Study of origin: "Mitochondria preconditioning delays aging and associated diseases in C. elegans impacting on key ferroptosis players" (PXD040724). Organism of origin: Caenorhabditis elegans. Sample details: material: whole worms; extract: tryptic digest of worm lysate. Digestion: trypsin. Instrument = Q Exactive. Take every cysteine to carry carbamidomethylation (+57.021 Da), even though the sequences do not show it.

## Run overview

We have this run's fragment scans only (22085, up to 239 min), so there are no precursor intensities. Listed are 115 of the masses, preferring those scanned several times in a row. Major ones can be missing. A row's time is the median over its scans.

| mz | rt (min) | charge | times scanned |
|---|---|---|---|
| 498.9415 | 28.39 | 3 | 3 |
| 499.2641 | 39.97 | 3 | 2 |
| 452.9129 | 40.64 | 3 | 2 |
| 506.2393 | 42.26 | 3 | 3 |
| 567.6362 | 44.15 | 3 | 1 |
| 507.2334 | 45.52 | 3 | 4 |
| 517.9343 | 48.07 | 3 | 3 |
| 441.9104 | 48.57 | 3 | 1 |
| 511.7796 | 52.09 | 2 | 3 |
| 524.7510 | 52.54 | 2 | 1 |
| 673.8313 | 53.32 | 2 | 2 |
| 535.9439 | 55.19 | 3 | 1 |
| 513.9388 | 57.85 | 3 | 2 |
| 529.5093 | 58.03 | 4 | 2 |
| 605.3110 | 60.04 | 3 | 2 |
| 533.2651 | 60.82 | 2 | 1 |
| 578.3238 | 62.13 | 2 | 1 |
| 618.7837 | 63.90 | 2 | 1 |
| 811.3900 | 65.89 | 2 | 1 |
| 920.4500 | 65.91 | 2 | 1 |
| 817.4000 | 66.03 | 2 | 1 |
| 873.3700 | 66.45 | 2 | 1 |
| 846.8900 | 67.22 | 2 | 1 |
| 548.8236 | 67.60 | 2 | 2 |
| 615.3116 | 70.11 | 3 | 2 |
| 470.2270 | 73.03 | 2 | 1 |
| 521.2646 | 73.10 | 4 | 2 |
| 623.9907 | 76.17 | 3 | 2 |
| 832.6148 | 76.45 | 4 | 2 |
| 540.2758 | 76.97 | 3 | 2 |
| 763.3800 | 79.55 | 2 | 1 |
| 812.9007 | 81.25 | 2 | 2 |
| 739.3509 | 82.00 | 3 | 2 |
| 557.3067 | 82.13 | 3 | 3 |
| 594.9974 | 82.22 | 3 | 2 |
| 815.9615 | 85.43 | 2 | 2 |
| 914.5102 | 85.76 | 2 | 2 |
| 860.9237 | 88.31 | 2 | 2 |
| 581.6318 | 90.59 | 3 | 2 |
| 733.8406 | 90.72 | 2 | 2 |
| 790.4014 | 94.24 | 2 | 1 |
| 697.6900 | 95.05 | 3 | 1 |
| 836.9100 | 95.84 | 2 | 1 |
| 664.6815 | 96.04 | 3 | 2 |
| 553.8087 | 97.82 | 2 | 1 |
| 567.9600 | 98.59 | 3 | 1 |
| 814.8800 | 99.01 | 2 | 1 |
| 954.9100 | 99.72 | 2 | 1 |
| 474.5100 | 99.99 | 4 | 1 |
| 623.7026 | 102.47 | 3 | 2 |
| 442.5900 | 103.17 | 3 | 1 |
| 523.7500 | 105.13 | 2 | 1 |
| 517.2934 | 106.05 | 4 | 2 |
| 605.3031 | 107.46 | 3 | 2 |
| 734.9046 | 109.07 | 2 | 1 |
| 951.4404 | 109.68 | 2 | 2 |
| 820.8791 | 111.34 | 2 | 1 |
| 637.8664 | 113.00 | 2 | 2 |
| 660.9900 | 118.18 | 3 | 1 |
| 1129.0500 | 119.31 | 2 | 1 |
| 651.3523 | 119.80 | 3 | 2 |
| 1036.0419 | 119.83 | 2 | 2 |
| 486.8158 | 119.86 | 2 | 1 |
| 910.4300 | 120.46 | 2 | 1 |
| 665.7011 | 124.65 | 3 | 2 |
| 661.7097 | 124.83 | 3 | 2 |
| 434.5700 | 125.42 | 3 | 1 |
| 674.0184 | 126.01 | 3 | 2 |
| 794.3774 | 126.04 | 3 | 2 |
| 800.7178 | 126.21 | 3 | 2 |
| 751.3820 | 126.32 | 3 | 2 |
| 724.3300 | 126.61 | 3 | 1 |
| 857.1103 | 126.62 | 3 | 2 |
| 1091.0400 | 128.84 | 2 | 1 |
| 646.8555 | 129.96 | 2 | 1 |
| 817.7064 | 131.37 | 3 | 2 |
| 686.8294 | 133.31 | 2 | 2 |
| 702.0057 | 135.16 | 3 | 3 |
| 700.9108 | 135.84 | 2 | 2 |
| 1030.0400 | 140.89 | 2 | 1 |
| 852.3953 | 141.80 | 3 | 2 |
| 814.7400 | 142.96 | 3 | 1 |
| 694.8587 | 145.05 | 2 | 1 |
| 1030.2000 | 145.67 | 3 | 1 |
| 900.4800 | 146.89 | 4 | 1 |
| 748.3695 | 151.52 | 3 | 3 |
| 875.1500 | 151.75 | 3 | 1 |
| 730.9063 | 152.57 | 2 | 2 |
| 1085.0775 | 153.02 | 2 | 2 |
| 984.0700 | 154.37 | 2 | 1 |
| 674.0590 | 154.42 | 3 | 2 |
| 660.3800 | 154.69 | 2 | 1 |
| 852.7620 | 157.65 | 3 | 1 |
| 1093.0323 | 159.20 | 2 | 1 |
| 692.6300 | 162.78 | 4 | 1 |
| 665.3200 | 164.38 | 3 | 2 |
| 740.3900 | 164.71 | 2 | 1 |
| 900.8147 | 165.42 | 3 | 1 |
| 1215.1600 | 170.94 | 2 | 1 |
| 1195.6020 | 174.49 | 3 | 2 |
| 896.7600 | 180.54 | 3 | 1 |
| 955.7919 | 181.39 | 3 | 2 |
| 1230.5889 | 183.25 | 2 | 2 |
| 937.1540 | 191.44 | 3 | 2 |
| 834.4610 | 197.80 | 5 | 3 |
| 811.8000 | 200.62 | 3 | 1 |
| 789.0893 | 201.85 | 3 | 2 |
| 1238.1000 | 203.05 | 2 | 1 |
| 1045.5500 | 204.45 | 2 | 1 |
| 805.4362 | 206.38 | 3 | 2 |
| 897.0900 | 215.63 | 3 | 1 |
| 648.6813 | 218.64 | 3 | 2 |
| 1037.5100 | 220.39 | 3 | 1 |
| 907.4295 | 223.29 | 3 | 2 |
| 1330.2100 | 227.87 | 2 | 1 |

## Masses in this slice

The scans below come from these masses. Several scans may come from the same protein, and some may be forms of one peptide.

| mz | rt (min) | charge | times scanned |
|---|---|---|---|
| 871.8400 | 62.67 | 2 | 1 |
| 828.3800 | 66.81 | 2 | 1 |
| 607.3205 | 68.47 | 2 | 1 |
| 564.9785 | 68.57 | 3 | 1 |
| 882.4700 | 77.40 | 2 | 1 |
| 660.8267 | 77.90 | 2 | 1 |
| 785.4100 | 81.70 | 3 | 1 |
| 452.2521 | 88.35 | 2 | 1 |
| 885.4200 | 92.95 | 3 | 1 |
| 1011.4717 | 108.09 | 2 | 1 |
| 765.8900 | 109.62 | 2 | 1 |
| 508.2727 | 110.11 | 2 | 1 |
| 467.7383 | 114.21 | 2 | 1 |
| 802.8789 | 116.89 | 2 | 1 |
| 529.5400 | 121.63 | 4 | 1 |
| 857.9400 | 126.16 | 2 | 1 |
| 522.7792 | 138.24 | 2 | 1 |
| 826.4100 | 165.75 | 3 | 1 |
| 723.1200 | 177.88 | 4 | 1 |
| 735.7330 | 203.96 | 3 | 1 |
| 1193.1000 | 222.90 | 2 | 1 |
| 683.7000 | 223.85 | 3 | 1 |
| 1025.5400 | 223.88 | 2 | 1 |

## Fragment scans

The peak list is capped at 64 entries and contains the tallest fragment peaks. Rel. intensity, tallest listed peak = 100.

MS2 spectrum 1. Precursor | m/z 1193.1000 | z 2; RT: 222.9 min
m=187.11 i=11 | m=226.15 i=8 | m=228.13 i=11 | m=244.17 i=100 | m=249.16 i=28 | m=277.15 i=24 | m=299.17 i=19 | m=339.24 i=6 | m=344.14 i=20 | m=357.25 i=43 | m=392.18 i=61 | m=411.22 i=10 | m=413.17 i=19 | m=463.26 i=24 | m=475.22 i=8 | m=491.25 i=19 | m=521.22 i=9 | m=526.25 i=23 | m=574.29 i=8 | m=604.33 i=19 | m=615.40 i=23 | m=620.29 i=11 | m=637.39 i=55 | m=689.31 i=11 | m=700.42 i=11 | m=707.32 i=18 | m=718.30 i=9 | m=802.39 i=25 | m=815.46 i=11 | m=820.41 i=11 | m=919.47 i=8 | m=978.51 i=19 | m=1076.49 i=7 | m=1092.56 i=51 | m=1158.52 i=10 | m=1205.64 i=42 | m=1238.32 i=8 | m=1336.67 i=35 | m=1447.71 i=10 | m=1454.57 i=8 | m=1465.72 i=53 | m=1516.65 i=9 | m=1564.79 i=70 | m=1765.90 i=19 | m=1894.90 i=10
Interpretation: YIDVESLVEMLNYDETLLPK as its M+1 isotope
Probability: 99%
Ion assignments:
ion	m/z
y2-H2O	226.15
int. LN	228.13
y2	244.17
a2	249.16
b2	277.15
int. DVE	344.14
y3	357.25
b3	392.18
a4	463.26
b4	491.25
b5	620.29
b6-H2O	689.31
y6	700.42
b6	707.32
b7-H2O	802.39
y7	815.46
b7	820.41
b8	919.47
y8	978.51
y9	1092.56
y10	1205.64
y12-H2O	1447.71
y12	1465.72
y13	1564.79

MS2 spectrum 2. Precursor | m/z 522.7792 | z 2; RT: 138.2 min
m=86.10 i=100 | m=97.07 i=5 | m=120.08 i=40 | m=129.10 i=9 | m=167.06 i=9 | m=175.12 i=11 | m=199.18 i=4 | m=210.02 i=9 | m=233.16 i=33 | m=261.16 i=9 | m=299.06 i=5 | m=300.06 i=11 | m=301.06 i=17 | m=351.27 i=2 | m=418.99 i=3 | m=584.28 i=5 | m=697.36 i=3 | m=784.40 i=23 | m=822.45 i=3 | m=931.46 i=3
Interpretation: IFSLFFDR
Probability: 99%
Ion assignments:
ion	m/z
imm. L/I	86.10
imm. F	120.08
y1	175.12
a2	233.16
b2	261.16
y4	584.28
y5	697.36
y6	784.40
y7	931.46

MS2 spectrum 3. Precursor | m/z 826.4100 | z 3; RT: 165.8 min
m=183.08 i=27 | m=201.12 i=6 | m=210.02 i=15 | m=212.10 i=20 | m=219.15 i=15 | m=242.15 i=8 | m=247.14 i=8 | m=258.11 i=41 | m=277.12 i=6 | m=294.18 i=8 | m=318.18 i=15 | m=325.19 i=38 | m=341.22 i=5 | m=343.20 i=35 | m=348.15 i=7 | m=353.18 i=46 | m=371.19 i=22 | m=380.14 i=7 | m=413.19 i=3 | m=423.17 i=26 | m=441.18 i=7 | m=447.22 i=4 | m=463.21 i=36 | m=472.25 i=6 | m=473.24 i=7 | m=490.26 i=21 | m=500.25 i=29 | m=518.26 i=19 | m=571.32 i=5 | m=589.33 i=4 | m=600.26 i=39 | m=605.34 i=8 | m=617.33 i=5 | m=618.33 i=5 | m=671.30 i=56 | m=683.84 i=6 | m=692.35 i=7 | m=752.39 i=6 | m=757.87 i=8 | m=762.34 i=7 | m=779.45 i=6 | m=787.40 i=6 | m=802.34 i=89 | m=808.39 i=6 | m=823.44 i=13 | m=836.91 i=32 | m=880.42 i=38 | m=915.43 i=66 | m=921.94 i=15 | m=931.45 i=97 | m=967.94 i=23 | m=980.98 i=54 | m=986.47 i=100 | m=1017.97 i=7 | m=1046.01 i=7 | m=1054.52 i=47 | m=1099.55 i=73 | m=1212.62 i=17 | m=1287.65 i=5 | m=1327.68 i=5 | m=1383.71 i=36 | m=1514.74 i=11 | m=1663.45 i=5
Interpretation: EAGLFVTSGTMGNLLAIMAHCQR
Probability: 99%
Ion assignments:
ion	m/z
b2-H2O	183.08
int. VT	201.12
int. FV-CO	219.15
int. AGL	242.15
int. FV	247.14
b3	258.11
int. GLF	318.18
int. NLL	341.22
a4	343.20
b4-H2O	353.18
b4	371.19
y3	463.21
a5	490.26
b5-H2O	500.25
b5	518.26
a6	589.33
y4	600.26
b6	617.33
y5	671.30
y12-NH3++	683.84
y12++	692.35
y13++	757.87
b8-H2O	787.40
y6	802.34
y14++	808.39
y15++	836.91
y16++	880.42
y7	915.43
y17-H2O++	921.94
y8	986.47
y9	1099.55
y10	1212.62
y12	1383.71
y13	1514.74

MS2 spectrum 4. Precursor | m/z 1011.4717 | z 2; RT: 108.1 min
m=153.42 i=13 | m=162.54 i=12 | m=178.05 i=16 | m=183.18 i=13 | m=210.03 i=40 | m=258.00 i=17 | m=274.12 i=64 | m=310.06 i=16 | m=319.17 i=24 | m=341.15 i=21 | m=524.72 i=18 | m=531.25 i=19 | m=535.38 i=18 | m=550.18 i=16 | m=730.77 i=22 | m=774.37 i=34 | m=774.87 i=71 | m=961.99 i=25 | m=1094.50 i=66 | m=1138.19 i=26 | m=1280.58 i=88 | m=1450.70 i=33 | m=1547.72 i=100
Interpretation: ICNSPGLWCVETVETEK
Probability: 90%
Ion assignments:
ion	m/z
b2	274.12
y13++	774.37
y9	1094.50
y10	1280.58
y13	1547.72

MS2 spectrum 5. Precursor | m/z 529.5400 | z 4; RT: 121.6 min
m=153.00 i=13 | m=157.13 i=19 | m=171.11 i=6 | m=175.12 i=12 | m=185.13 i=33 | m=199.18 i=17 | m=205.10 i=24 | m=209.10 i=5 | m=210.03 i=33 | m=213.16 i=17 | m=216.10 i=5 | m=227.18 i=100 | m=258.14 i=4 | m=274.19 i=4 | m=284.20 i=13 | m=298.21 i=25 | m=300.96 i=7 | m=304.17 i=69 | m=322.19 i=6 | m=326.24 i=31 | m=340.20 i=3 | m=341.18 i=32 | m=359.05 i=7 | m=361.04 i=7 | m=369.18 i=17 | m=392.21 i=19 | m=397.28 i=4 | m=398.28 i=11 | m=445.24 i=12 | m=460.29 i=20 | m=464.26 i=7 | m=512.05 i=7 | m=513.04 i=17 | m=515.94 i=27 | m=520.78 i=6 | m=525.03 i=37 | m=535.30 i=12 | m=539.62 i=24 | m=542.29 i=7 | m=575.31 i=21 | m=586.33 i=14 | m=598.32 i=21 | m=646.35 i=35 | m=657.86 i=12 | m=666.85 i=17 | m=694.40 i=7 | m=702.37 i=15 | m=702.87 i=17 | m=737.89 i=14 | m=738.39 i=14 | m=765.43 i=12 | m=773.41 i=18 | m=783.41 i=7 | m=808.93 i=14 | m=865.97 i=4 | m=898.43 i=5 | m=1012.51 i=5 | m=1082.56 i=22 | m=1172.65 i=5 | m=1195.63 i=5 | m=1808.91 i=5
Interpretation: QSGILAAAAHIALDHADATIR
Probability: 99%
Ion assignments:
ion	m/z
y1	175.12
b2	216.10
int. SGI	258.14
int. GIL	284.20
int. ILA	298.21
int. AHI	322.19
b4-NH3	369.18
y7++	392.21
y4	460.29
y15+++	515.94
precursor-H2O++++	525.03
y16+++	539.62
y5	575.31
y11++	598.32
y6	646.35
b14-H2O++	657.86
y12++	666.85
y13++	702.37
y13++ M+1	702.87
y14++	737.89
y14++ M+1	738.39
b9-H2O	765.43
y15++	773.41
y7	783.41
y16++	808.93
y8	898.43
y10	1082.56
y11	1195.63

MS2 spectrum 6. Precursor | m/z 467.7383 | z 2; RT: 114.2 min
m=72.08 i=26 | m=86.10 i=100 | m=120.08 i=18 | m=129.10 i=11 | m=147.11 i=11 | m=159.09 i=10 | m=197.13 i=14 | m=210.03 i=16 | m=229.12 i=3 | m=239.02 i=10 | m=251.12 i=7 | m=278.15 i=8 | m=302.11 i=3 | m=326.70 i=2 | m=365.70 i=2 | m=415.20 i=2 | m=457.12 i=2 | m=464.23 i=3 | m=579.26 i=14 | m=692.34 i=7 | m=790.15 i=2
Interpretation: ELLDWMK
Probability: 99%
Ion assignments:
ion	m/z
imm. L/I	86.10
y1-H2O	129.10
y1	147.11
imm. W	159.09
int. LD	229.12
y2	278.15
int. DW	302.11
int. LDW	415.20
y3	464.23
y4	579.26
y5	692.34

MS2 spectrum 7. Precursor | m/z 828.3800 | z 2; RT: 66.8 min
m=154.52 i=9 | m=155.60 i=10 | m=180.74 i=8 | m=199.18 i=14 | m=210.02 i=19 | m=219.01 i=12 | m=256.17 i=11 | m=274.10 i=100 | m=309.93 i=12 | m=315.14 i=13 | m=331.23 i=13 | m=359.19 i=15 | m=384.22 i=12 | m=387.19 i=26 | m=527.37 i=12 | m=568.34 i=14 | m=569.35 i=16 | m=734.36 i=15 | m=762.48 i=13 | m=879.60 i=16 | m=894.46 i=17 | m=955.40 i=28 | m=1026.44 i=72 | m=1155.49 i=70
Interpretation: SADLIEACYSQNQR as its M+1 isotope
Probability: 90%
Ion assignments:
ion	m/z
b3	274.10
a4	359.19
b4	387.19
y7	955.40
y8	1026.44
y9	1155.49

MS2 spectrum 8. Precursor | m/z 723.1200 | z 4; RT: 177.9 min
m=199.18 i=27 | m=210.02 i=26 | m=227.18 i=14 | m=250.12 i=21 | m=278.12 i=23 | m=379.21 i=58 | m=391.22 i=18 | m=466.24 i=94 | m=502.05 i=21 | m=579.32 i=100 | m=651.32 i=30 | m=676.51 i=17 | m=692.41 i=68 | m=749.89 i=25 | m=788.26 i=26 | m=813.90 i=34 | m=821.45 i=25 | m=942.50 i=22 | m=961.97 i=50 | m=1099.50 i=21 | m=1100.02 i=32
Interpretation: NYPDDNHKPEIAIALTEFELLSGFR
Probability: 90%
Ion assignments:
ion	m/z
int. LL-CO	199.18
int. LL	227.18
a2	250.12
b2	278.12
y3	379.21
y4	466.24
y5	579.32
y6	692.41
y7	821.45

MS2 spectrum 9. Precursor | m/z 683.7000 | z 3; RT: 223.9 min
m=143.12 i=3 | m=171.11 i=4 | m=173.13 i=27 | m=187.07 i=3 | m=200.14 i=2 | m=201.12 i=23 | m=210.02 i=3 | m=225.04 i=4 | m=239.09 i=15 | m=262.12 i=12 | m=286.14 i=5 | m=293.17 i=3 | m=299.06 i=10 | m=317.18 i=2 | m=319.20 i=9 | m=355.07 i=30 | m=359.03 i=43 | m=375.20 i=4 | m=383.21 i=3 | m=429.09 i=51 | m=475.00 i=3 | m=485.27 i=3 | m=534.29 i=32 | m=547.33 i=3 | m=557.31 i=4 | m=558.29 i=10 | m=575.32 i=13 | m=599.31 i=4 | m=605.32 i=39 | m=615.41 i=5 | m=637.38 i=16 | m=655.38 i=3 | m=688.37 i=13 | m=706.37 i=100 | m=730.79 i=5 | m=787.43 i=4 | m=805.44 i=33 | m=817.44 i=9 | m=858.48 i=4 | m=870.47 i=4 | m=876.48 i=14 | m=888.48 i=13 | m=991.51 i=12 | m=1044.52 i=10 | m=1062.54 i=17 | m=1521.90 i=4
Interpretation: SLFNIIEAVADAVTASQATK
Probability: 99%
Ion assignments:
ion	m/z
int. AV-CO	143.12
int. AV	171.11
a2	173.13
int. AD	187.07
b2	201.12
int. FN	262.12
int. VAD	286.14
y3	319.20
int. LFN	375.20
y5	534.29
a5	547.33
b5-H2O	557.31
b5-NH3	558.29
b5	575.32
y6	605.32
y7-H2O	688.37
y7	706.37
y8-H2O	787.43
y8	805.44
b7	817.44
b8-H2O	870.47
y9	876.48
b8	888.48
y10	991.51
y11-H2O	1044.52
y11	1062.54

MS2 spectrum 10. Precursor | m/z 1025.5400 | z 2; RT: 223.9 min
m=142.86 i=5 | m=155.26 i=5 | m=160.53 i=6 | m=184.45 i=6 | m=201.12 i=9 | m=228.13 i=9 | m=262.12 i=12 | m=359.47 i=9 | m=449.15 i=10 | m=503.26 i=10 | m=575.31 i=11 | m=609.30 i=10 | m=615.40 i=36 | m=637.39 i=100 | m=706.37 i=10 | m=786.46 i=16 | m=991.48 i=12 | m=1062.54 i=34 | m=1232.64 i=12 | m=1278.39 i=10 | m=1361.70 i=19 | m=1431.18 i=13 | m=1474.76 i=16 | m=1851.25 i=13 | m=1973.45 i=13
Interpretation: SLFNIIEAVADAVTASQATK as its M+1 isotope
Probability: 85%
Also possible: SLFN(deam)IIEAVADAVTASQATK (5%)
Deamidation and a 13C precursor both add about 1 Da.
Ion assignments for the leading candidate:
ion	m/z
b2	201.12
b5	575.31
y7	706.37
y11	1062.54
y13	1232.64
y14	1361.70
y15	1474.76

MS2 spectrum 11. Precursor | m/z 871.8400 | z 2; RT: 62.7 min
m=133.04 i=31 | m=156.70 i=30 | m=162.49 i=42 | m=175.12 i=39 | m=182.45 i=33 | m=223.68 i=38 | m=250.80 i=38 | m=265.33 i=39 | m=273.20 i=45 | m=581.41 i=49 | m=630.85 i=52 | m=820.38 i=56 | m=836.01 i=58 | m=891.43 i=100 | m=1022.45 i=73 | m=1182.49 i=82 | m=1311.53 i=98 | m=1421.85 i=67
Interpretation: GDCVECMADSDNTIR
Probability: 90%
Ion assignments:
ion	m/z
imm. C(cam)	133.04
y1	175.12
y7	820.38
y9	1022.45
y10	1182.49
y11	1311.53

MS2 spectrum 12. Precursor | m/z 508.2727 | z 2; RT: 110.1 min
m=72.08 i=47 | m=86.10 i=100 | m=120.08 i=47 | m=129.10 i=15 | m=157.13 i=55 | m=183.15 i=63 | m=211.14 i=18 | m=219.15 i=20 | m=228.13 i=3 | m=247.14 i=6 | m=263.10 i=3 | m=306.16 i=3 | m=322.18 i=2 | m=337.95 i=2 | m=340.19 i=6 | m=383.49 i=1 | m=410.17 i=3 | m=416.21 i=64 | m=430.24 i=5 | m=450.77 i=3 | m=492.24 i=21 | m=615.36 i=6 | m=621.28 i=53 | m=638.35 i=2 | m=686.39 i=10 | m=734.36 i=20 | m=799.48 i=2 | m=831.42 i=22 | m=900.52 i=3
Interpretation: ALPIEWMR
Probability: 99%
Ion assignments:
ion	m/z
imm. L/I	86.10
a2	157.13
int. LP-CO	183.15
int. LP	211.14
y2	306.16
int. PIE	340.19
y6++	416.21
y3	492.24
y4	621.28
y5	734.36
y6	831.42

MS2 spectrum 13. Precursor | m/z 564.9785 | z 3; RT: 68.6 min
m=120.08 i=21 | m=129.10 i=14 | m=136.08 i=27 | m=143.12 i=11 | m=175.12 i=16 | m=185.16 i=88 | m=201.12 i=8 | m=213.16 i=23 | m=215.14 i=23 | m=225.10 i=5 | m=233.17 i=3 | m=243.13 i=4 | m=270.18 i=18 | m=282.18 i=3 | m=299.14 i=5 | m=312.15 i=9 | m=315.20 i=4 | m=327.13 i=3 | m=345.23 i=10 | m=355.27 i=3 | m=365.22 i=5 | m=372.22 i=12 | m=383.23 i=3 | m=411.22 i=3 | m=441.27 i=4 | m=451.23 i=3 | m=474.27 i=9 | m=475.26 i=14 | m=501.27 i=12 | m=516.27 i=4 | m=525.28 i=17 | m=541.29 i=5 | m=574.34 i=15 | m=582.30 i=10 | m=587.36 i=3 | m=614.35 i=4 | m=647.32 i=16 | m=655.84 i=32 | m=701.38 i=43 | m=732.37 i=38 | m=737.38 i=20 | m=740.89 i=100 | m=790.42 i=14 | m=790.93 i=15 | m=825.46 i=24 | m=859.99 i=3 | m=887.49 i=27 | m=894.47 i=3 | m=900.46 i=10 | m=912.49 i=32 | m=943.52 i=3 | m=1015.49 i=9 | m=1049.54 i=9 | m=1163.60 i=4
Interpretation: LVGIFNHSHTLEAVR
Probability: 99%
Ion assignments:
ion	m/z
imm. F	120.08
y1	175.12
a2	185.16
b2	213.16
int. TL	215.14
int. HS	225.10
int. LE	243.13
b3	270.18
y3	345.23
y4	474.27
y9-H2O++	516.27
y9++	525.28
y10++	582.30
y5	587.36
y11-NH3++	647.32
y11++	655.84
y13-NH3++	732.37
y13++	740.89
y14++	790.42
y7	825.46
y8-H2O	894.47
y8	912.49
y9	1049.54
y10	1163.60

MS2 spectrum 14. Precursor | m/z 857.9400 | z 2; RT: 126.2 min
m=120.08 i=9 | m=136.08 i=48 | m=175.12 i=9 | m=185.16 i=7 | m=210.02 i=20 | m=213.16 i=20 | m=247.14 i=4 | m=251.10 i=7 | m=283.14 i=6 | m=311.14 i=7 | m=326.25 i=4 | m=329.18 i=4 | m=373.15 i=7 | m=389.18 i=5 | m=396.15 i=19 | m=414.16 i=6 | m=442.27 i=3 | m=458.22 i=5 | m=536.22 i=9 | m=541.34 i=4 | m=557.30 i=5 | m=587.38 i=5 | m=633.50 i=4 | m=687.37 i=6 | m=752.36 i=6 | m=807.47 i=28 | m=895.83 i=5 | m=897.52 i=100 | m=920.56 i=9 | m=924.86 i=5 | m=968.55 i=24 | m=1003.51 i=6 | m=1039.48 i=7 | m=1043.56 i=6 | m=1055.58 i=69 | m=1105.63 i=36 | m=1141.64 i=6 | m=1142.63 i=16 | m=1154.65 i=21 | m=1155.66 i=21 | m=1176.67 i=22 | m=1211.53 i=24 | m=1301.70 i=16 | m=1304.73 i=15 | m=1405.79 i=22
Interpretation: YSYFVSAPILVNGER
Probability: 99%
Ion assignments:
ion	m/z
imm. F	120.08
imm. Y	136.08
y1	175.12
int. LV-CO	185.16
int. LV	213.16
int. FV	247.14
b2	251.10
int. YF-CO	283.14
int. YF	311.14
b3-H2O	396.15
b3	414.16
y6	687.37
y8	897.52
y9	968.55
y10	1055.58
y11	1154.65
y11 M+1	1155.66
y12	1301.70

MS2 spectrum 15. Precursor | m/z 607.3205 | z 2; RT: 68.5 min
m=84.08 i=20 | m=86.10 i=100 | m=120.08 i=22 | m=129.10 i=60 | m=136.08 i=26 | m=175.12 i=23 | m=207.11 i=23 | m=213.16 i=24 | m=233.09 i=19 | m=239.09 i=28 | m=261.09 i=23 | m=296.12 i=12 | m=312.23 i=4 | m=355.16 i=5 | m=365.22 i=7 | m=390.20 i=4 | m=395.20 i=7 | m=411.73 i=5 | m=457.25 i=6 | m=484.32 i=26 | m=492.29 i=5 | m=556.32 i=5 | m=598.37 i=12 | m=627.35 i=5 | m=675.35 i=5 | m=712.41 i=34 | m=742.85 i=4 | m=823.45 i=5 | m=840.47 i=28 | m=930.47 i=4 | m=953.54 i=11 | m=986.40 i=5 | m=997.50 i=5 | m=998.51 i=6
Interpretation: EMLQNNPVLR
Probability: 99%
Ion assignments:
ion	m/z
imm. L/I	86.10
y1	175.12
int. VL	213.16
a2	233.09
b2	261.09
y4	484.32
y5	598.37
y6	712.41
y7-NH3	823.45
y7	840.47
y8	953.54

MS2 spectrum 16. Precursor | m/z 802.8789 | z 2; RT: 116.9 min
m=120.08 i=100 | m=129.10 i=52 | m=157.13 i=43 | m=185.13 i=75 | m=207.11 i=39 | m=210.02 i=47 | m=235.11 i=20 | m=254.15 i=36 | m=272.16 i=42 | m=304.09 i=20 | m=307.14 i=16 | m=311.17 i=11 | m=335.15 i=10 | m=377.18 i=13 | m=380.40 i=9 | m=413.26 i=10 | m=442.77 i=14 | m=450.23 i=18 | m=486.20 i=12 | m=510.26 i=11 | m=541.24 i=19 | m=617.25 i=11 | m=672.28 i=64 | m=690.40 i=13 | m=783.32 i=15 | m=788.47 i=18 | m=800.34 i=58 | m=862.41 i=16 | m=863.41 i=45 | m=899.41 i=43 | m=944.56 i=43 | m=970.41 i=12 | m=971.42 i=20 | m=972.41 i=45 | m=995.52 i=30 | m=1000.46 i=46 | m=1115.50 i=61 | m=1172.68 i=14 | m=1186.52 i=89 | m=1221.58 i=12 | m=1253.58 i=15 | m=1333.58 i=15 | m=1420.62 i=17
Interpretation: IASFADTVQMCFSK
Probability: 99%
Ion assignments:
ion	m/z
imm. F	120.08
y1-H2O	129.10
a2	157.13
b2	185.13
int. SF-CO	207.11
int. SF	235.11
b3-H2O	254.15
b3	272.16
int. ASFA	377.18
y4	541.24
y5	672.28
y6-NH3	783.32
y6	800.34
y7	899.41
y8	1000.46
y9	1115.50
y10	1186.52
y11	1333.58
y12	1420.62

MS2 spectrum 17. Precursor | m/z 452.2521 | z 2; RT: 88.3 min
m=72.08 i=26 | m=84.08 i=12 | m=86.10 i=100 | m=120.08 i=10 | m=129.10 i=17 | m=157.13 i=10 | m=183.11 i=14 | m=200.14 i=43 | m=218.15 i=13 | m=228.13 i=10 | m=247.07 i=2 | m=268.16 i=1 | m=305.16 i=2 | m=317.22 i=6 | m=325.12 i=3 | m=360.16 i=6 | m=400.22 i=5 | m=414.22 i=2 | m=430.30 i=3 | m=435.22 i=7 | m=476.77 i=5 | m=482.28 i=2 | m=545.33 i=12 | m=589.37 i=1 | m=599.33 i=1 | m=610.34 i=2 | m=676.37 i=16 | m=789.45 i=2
Interpretation: NLMDIVAK
Probability: 99%
Ion assignments:
ion	m/z
imm. V	72.08
imm. K-NH3	84.08
imm. L/I	86.10
y1-H2O	129.10
a2	200.14
y2	218.15
b2	228.13
int. MD	247.07
y3	317.22
int. LMD	360.16
y4	430.30
y5	545.33
y6	676.37
y7	789.45

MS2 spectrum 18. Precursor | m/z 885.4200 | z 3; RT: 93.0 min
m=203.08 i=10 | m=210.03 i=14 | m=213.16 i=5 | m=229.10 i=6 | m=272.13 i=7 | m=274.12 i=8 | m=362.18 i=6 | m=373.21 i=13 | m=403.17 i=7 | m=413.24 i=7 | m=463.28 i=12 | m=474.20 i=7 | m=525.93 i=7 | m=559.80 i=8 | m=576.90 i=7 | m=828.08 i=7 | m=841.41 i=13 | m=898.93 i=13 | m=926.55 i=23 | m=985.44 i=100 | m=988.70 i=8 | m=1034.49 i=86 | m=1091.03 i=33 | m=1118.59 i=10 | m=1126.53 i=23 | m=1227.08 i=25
Interpretation: AMAEAIVGDDVYGEDTTTNRLEQR
Probability: 90%
Ion assignments:
ion	m/z
b2	203.08
int. IV	213.16
b3	274.12
b4	403.17
b5	474.20
y9++	559.80
y14++	841.41
y15++	898.93
y18++	1034.49
y19++	1091.03
y9	1118.59
y20++	1126.53

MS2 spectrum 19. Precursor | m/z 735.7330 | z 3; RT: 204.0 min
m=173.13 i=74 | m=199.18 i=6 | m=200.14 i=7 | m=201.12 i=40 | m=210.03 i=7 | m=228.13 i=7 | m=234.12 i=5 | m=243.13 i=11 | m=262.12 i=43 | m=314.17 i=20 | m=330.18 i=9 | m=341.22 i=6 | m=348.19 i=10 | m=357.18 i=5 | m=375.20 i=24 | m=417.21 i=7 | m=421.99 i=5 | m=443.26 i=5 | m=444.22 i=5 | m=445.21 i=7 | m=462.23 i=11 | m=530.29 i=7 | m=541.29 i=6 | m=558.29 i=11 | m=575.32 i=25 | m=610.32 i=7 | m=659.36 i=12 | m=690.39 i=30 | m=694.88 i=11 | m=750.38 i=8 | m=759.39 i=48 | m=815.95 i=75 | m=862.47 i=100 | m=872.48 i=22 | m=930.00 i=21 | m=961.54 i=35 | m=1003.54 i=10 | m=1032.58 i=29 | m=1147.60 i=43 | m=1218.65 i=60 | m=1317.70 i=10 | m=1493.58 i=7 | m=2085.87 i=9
Relative to scan 9, this peptide measures about 156.10 Da heavier. Shared peaks include scan 9's b2 and b5. Moved by the same mass: scan 9's y5 to 690.39 (y6 here), y7 to 862.47 (y8 here), y8 to 961.54 (y9 here), y9 to 1032.58 (y10 here), y10 to 1147.60 (y11 here).
Interpretation: SLFNIIEAVADAVTASQATKR
Probability: 99%
Ion assignments:
ion	m/z
a2	173.13
int. NI-CO	200.14
b2	201.12
int. NI	228.13
int. FN-CO	234.12
int. IE	243.13
int. FN	262.12
int. IEA	314.17
b3-H2O	330.18
int. NII	341.22
b3	348.19
int. AVAD	357.18
int. LFN	375.20
b4-H2O	444.22
b4-NH3	445.21
b4	462.23
b5-NH3	558.29
b5	575.32
y13++	659.36
y6	690.39
y14++	694.88
y15-H2O++	750.38
y15++	759.39
y16++	815.95
y8	862.47
y17++	872.48
y9	961.54
y10	1032.58
y11	1147.60
y12	1218.65
y13	1317.70

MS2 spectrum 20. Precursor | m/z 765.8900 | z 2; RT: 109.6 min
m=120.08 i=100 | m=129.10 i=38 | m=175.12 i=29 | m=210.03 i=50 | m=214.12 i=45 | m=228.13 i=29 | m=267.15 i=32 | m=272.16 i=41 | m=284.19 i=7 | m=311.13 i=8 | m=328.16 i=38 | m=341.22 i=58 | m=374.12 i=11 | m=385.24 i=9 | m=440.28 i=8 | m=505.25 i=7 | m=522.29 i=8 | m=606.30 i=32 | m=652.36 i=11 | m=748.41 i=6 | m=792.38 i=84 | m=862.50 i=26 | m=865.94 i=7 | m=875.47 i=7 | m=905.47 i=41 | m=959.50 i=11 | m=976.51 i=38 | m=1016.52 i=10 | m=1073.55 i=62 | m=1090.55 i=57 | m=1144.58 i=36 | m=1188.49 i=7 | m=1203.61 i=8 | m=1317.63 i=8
Interpretation: VNNLNAIWTMQAR
Probability: 90%
Ion assignments:
ion	m/z
y1	175.12
b2	214.12
int. NL	228.13
b3-NH3	311.13
b3	328.16
y4	505.25
y5	606.30
y6	792.38
y7	905.47
y8	976.51
y9	1090.55

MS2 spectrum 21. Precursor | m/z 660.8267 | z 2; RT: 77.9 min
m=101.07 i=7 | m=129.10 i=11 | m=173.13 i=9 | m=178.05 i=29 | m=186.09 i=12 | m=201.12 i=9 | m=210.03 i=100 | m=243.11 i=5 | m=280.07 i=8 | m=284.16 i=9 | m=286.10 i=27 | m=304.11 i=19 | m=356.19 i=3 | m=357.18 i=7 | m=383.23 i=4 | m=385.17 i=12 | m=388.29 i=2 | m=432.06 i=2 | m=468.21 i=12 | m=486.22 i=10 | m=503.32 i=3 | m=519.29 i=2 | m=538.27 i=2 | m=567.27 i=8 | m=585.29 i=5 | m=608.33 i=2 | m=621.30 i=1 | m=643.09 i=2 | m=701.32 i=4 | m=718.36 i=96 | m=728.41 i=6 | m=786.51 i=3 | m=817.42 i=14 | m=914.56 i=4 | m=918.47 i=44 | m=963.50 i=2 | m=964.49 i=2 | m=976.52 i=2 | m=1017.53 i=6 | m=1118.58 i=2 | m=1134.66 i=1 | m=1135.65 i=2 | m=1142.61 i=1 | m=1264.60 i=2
Interpretation: SDTVTVPSVEMR
Probability: 99%
Ion assignments:
ion	m/z
int. TV-CO	173.13
int. TV	201.12
int. VPS	284.16
b3-H2O	286.10
b3	304.11
int. VPSV	383.23
b4-H2O	385.17
b5-H2O	486.22
b6-H2O	585.29
y5	621.30
y6-NH3	701.32
y6	718.36
y7	817.42
y8	918.47
y9	1017.53
y10	1118.58
Probable co-eluting peptide: NAGYQALVDKLK, 2+, precursor 660.37. Ions: b2 186.09, b3 243.11, y3 388.29, y4 503.32, y7 786.51, y8 914.56, y10 1134.66

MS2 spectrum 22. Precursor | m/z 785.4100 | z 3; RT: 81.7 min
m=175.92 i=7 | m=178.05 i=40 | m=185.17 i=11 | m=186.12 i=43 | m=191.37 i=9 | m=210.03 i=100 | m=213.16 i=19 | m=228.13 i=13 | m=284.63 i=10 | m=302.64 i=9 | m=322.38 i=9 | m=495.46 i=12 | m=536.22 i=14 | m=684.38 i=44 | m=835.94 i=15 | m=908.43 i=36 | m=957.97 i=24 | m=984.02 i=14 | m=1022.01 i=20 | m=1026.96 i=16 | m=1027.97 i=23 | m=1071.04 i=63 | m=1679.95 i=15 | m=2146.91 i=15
Interpretation: VLVQVNTSGEDNKGGIEIGEAPK
Probability: 60%
Ion assignments:
ion	m/z
a2	185.17
b2	213.16
y18++	908.43
y19++	957.97
y20++	1022.01

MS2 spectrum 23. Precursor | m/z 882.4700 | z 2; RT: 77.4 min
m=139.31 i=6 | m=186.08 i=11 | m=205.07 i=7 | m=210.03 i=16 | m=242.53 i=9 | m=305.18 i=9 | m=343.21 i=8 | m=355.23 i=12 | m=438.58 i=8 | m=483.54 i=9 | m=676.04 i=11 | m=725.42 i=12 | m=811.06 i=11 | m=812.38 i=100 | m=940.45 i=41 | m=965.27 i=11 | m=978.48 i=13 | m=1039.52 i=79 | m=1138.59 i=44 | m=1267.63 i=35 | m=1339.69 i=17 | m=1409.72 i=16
Interpretation: ILQAAEVVQPEGGEAPR
Probability: 90%
Ion assignments:
ion	m/z
y3	343.21
b3	355.23
b7	725.42
y8	812.38
y9	940.45
y10	1039.52
y11	1138.59
y12	1267.63
y14	1409.72

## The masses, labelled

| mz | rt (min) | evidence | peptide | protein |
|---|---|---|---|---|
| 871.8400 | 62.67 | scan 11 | GDCVECMADSDNTIR | ZK632.4 |
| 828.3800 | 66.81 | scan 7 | SADLIEACYSQNQR as its M+1 isotope | F09E5.8 |
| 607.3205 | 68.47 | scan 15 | EMLQNNPVLR | hsp-75 |
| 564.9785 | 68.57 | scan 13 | LVGIFNHSHTLEAVR | ubxn-2 |
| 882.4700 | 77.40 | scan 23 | ILQAAEVVQPEGGEAPR | ubxn-2 |
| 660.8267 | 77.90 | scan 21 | SDTVTVPSVEMR | R102.4 |
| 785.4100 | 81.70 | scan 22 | VLVQVNTSGEDNKGGIEIGEAPK (uncertain) | F09E5.8, if the peptide is right |
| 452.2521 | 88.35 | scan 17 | NLMDIVAK | hsp-75 |
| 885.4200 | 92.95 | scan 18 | AMAEAIVGDDVYGEDTTTNRLEQR | R102.4 |
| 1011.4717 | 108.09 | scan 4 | ICNSPGLWCVETVETEK | F09E5.8 |
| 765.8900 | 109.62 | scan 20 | VNNLNAIWTMQAR | hsp-75 |
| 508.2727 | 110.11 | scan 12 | ALPIEWMR | R102.4 |
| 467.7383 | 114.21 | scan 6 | ELLDWMK | hsp-75 |
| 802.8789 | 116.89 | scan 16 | IASFADTVQMCFSK | R102.4 |
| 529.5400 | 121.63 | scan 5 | QSGILAAAAHIALDHADATIR | R102.4 |
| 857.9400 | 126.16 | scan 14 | YSYFVSAPILVNGER | hsp-75 |
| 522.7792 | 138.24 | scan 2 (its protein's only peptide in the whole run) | IFSLFFDR | cex-1 (rests on one peptide) |
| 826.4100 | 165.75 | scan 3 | EAGLFVTSGTMGNLLAIMAHCQR | R102.4 |
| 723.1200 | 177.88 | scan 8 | NYPDDNHKPEIAIALTEFELLSGFR | ZK632.4 |
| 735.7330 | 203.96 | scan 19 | SLFNIIEAVADAVTASQATKR | F09E5.8 |
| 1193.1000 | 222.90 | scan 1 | YIDVESLVEMLNYDETLLPK as its M+1 isotope | ZK632.4 |
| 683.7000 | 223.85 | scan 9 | SLFNIIEAVADAVTASQATK | F09E5.8 |
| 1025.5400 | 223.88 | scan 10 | SLFNIIEAVADAVTASQATK as its M+1 isotope | F09E5.8 |

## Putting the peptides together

- Scans 1, 8 and 11: 3 peptides of Probable mannose-6-phosphate isomerase (ZK632.4, P34650). These scans cover residues 117-141, 264-278 and 285-304 of its 416 residues.
- Scans 3, 5, 12, 16, 18 and 21: 6 peptides of Uncharacterized protein R102.4 (R102.4, Q21890). These scans cover residues 71-82, 84-107, 115-137, 211-218, 252-265 and 298-318 of its 413 residues.
- Scans 4, 7, 9, 10 and 19: 4 peptides of Pyridoxal phosphate homeostasis protein (F09E5.8, P52057). These scans cover residues 9-29, 40-53 and 93-109 of its 244 residues. Scan 22 may belong here too.
- Scans 6, 14, 15, 17 and 20: 5 peptides of Histidine kinase/HSP90-like ATPase domain-containing protein (hsp-75, Q2L6Y6). These scans cover residues 53-60, 233-260, 366-375 and 542-548 of its 672 residues.
- Scans 13 and 23: 2 peptides of UBX domain-containing protein 2 (ubxn-2, Q9N2W5). These scans cover residues 65-81 and 235-249 of its 301 residues.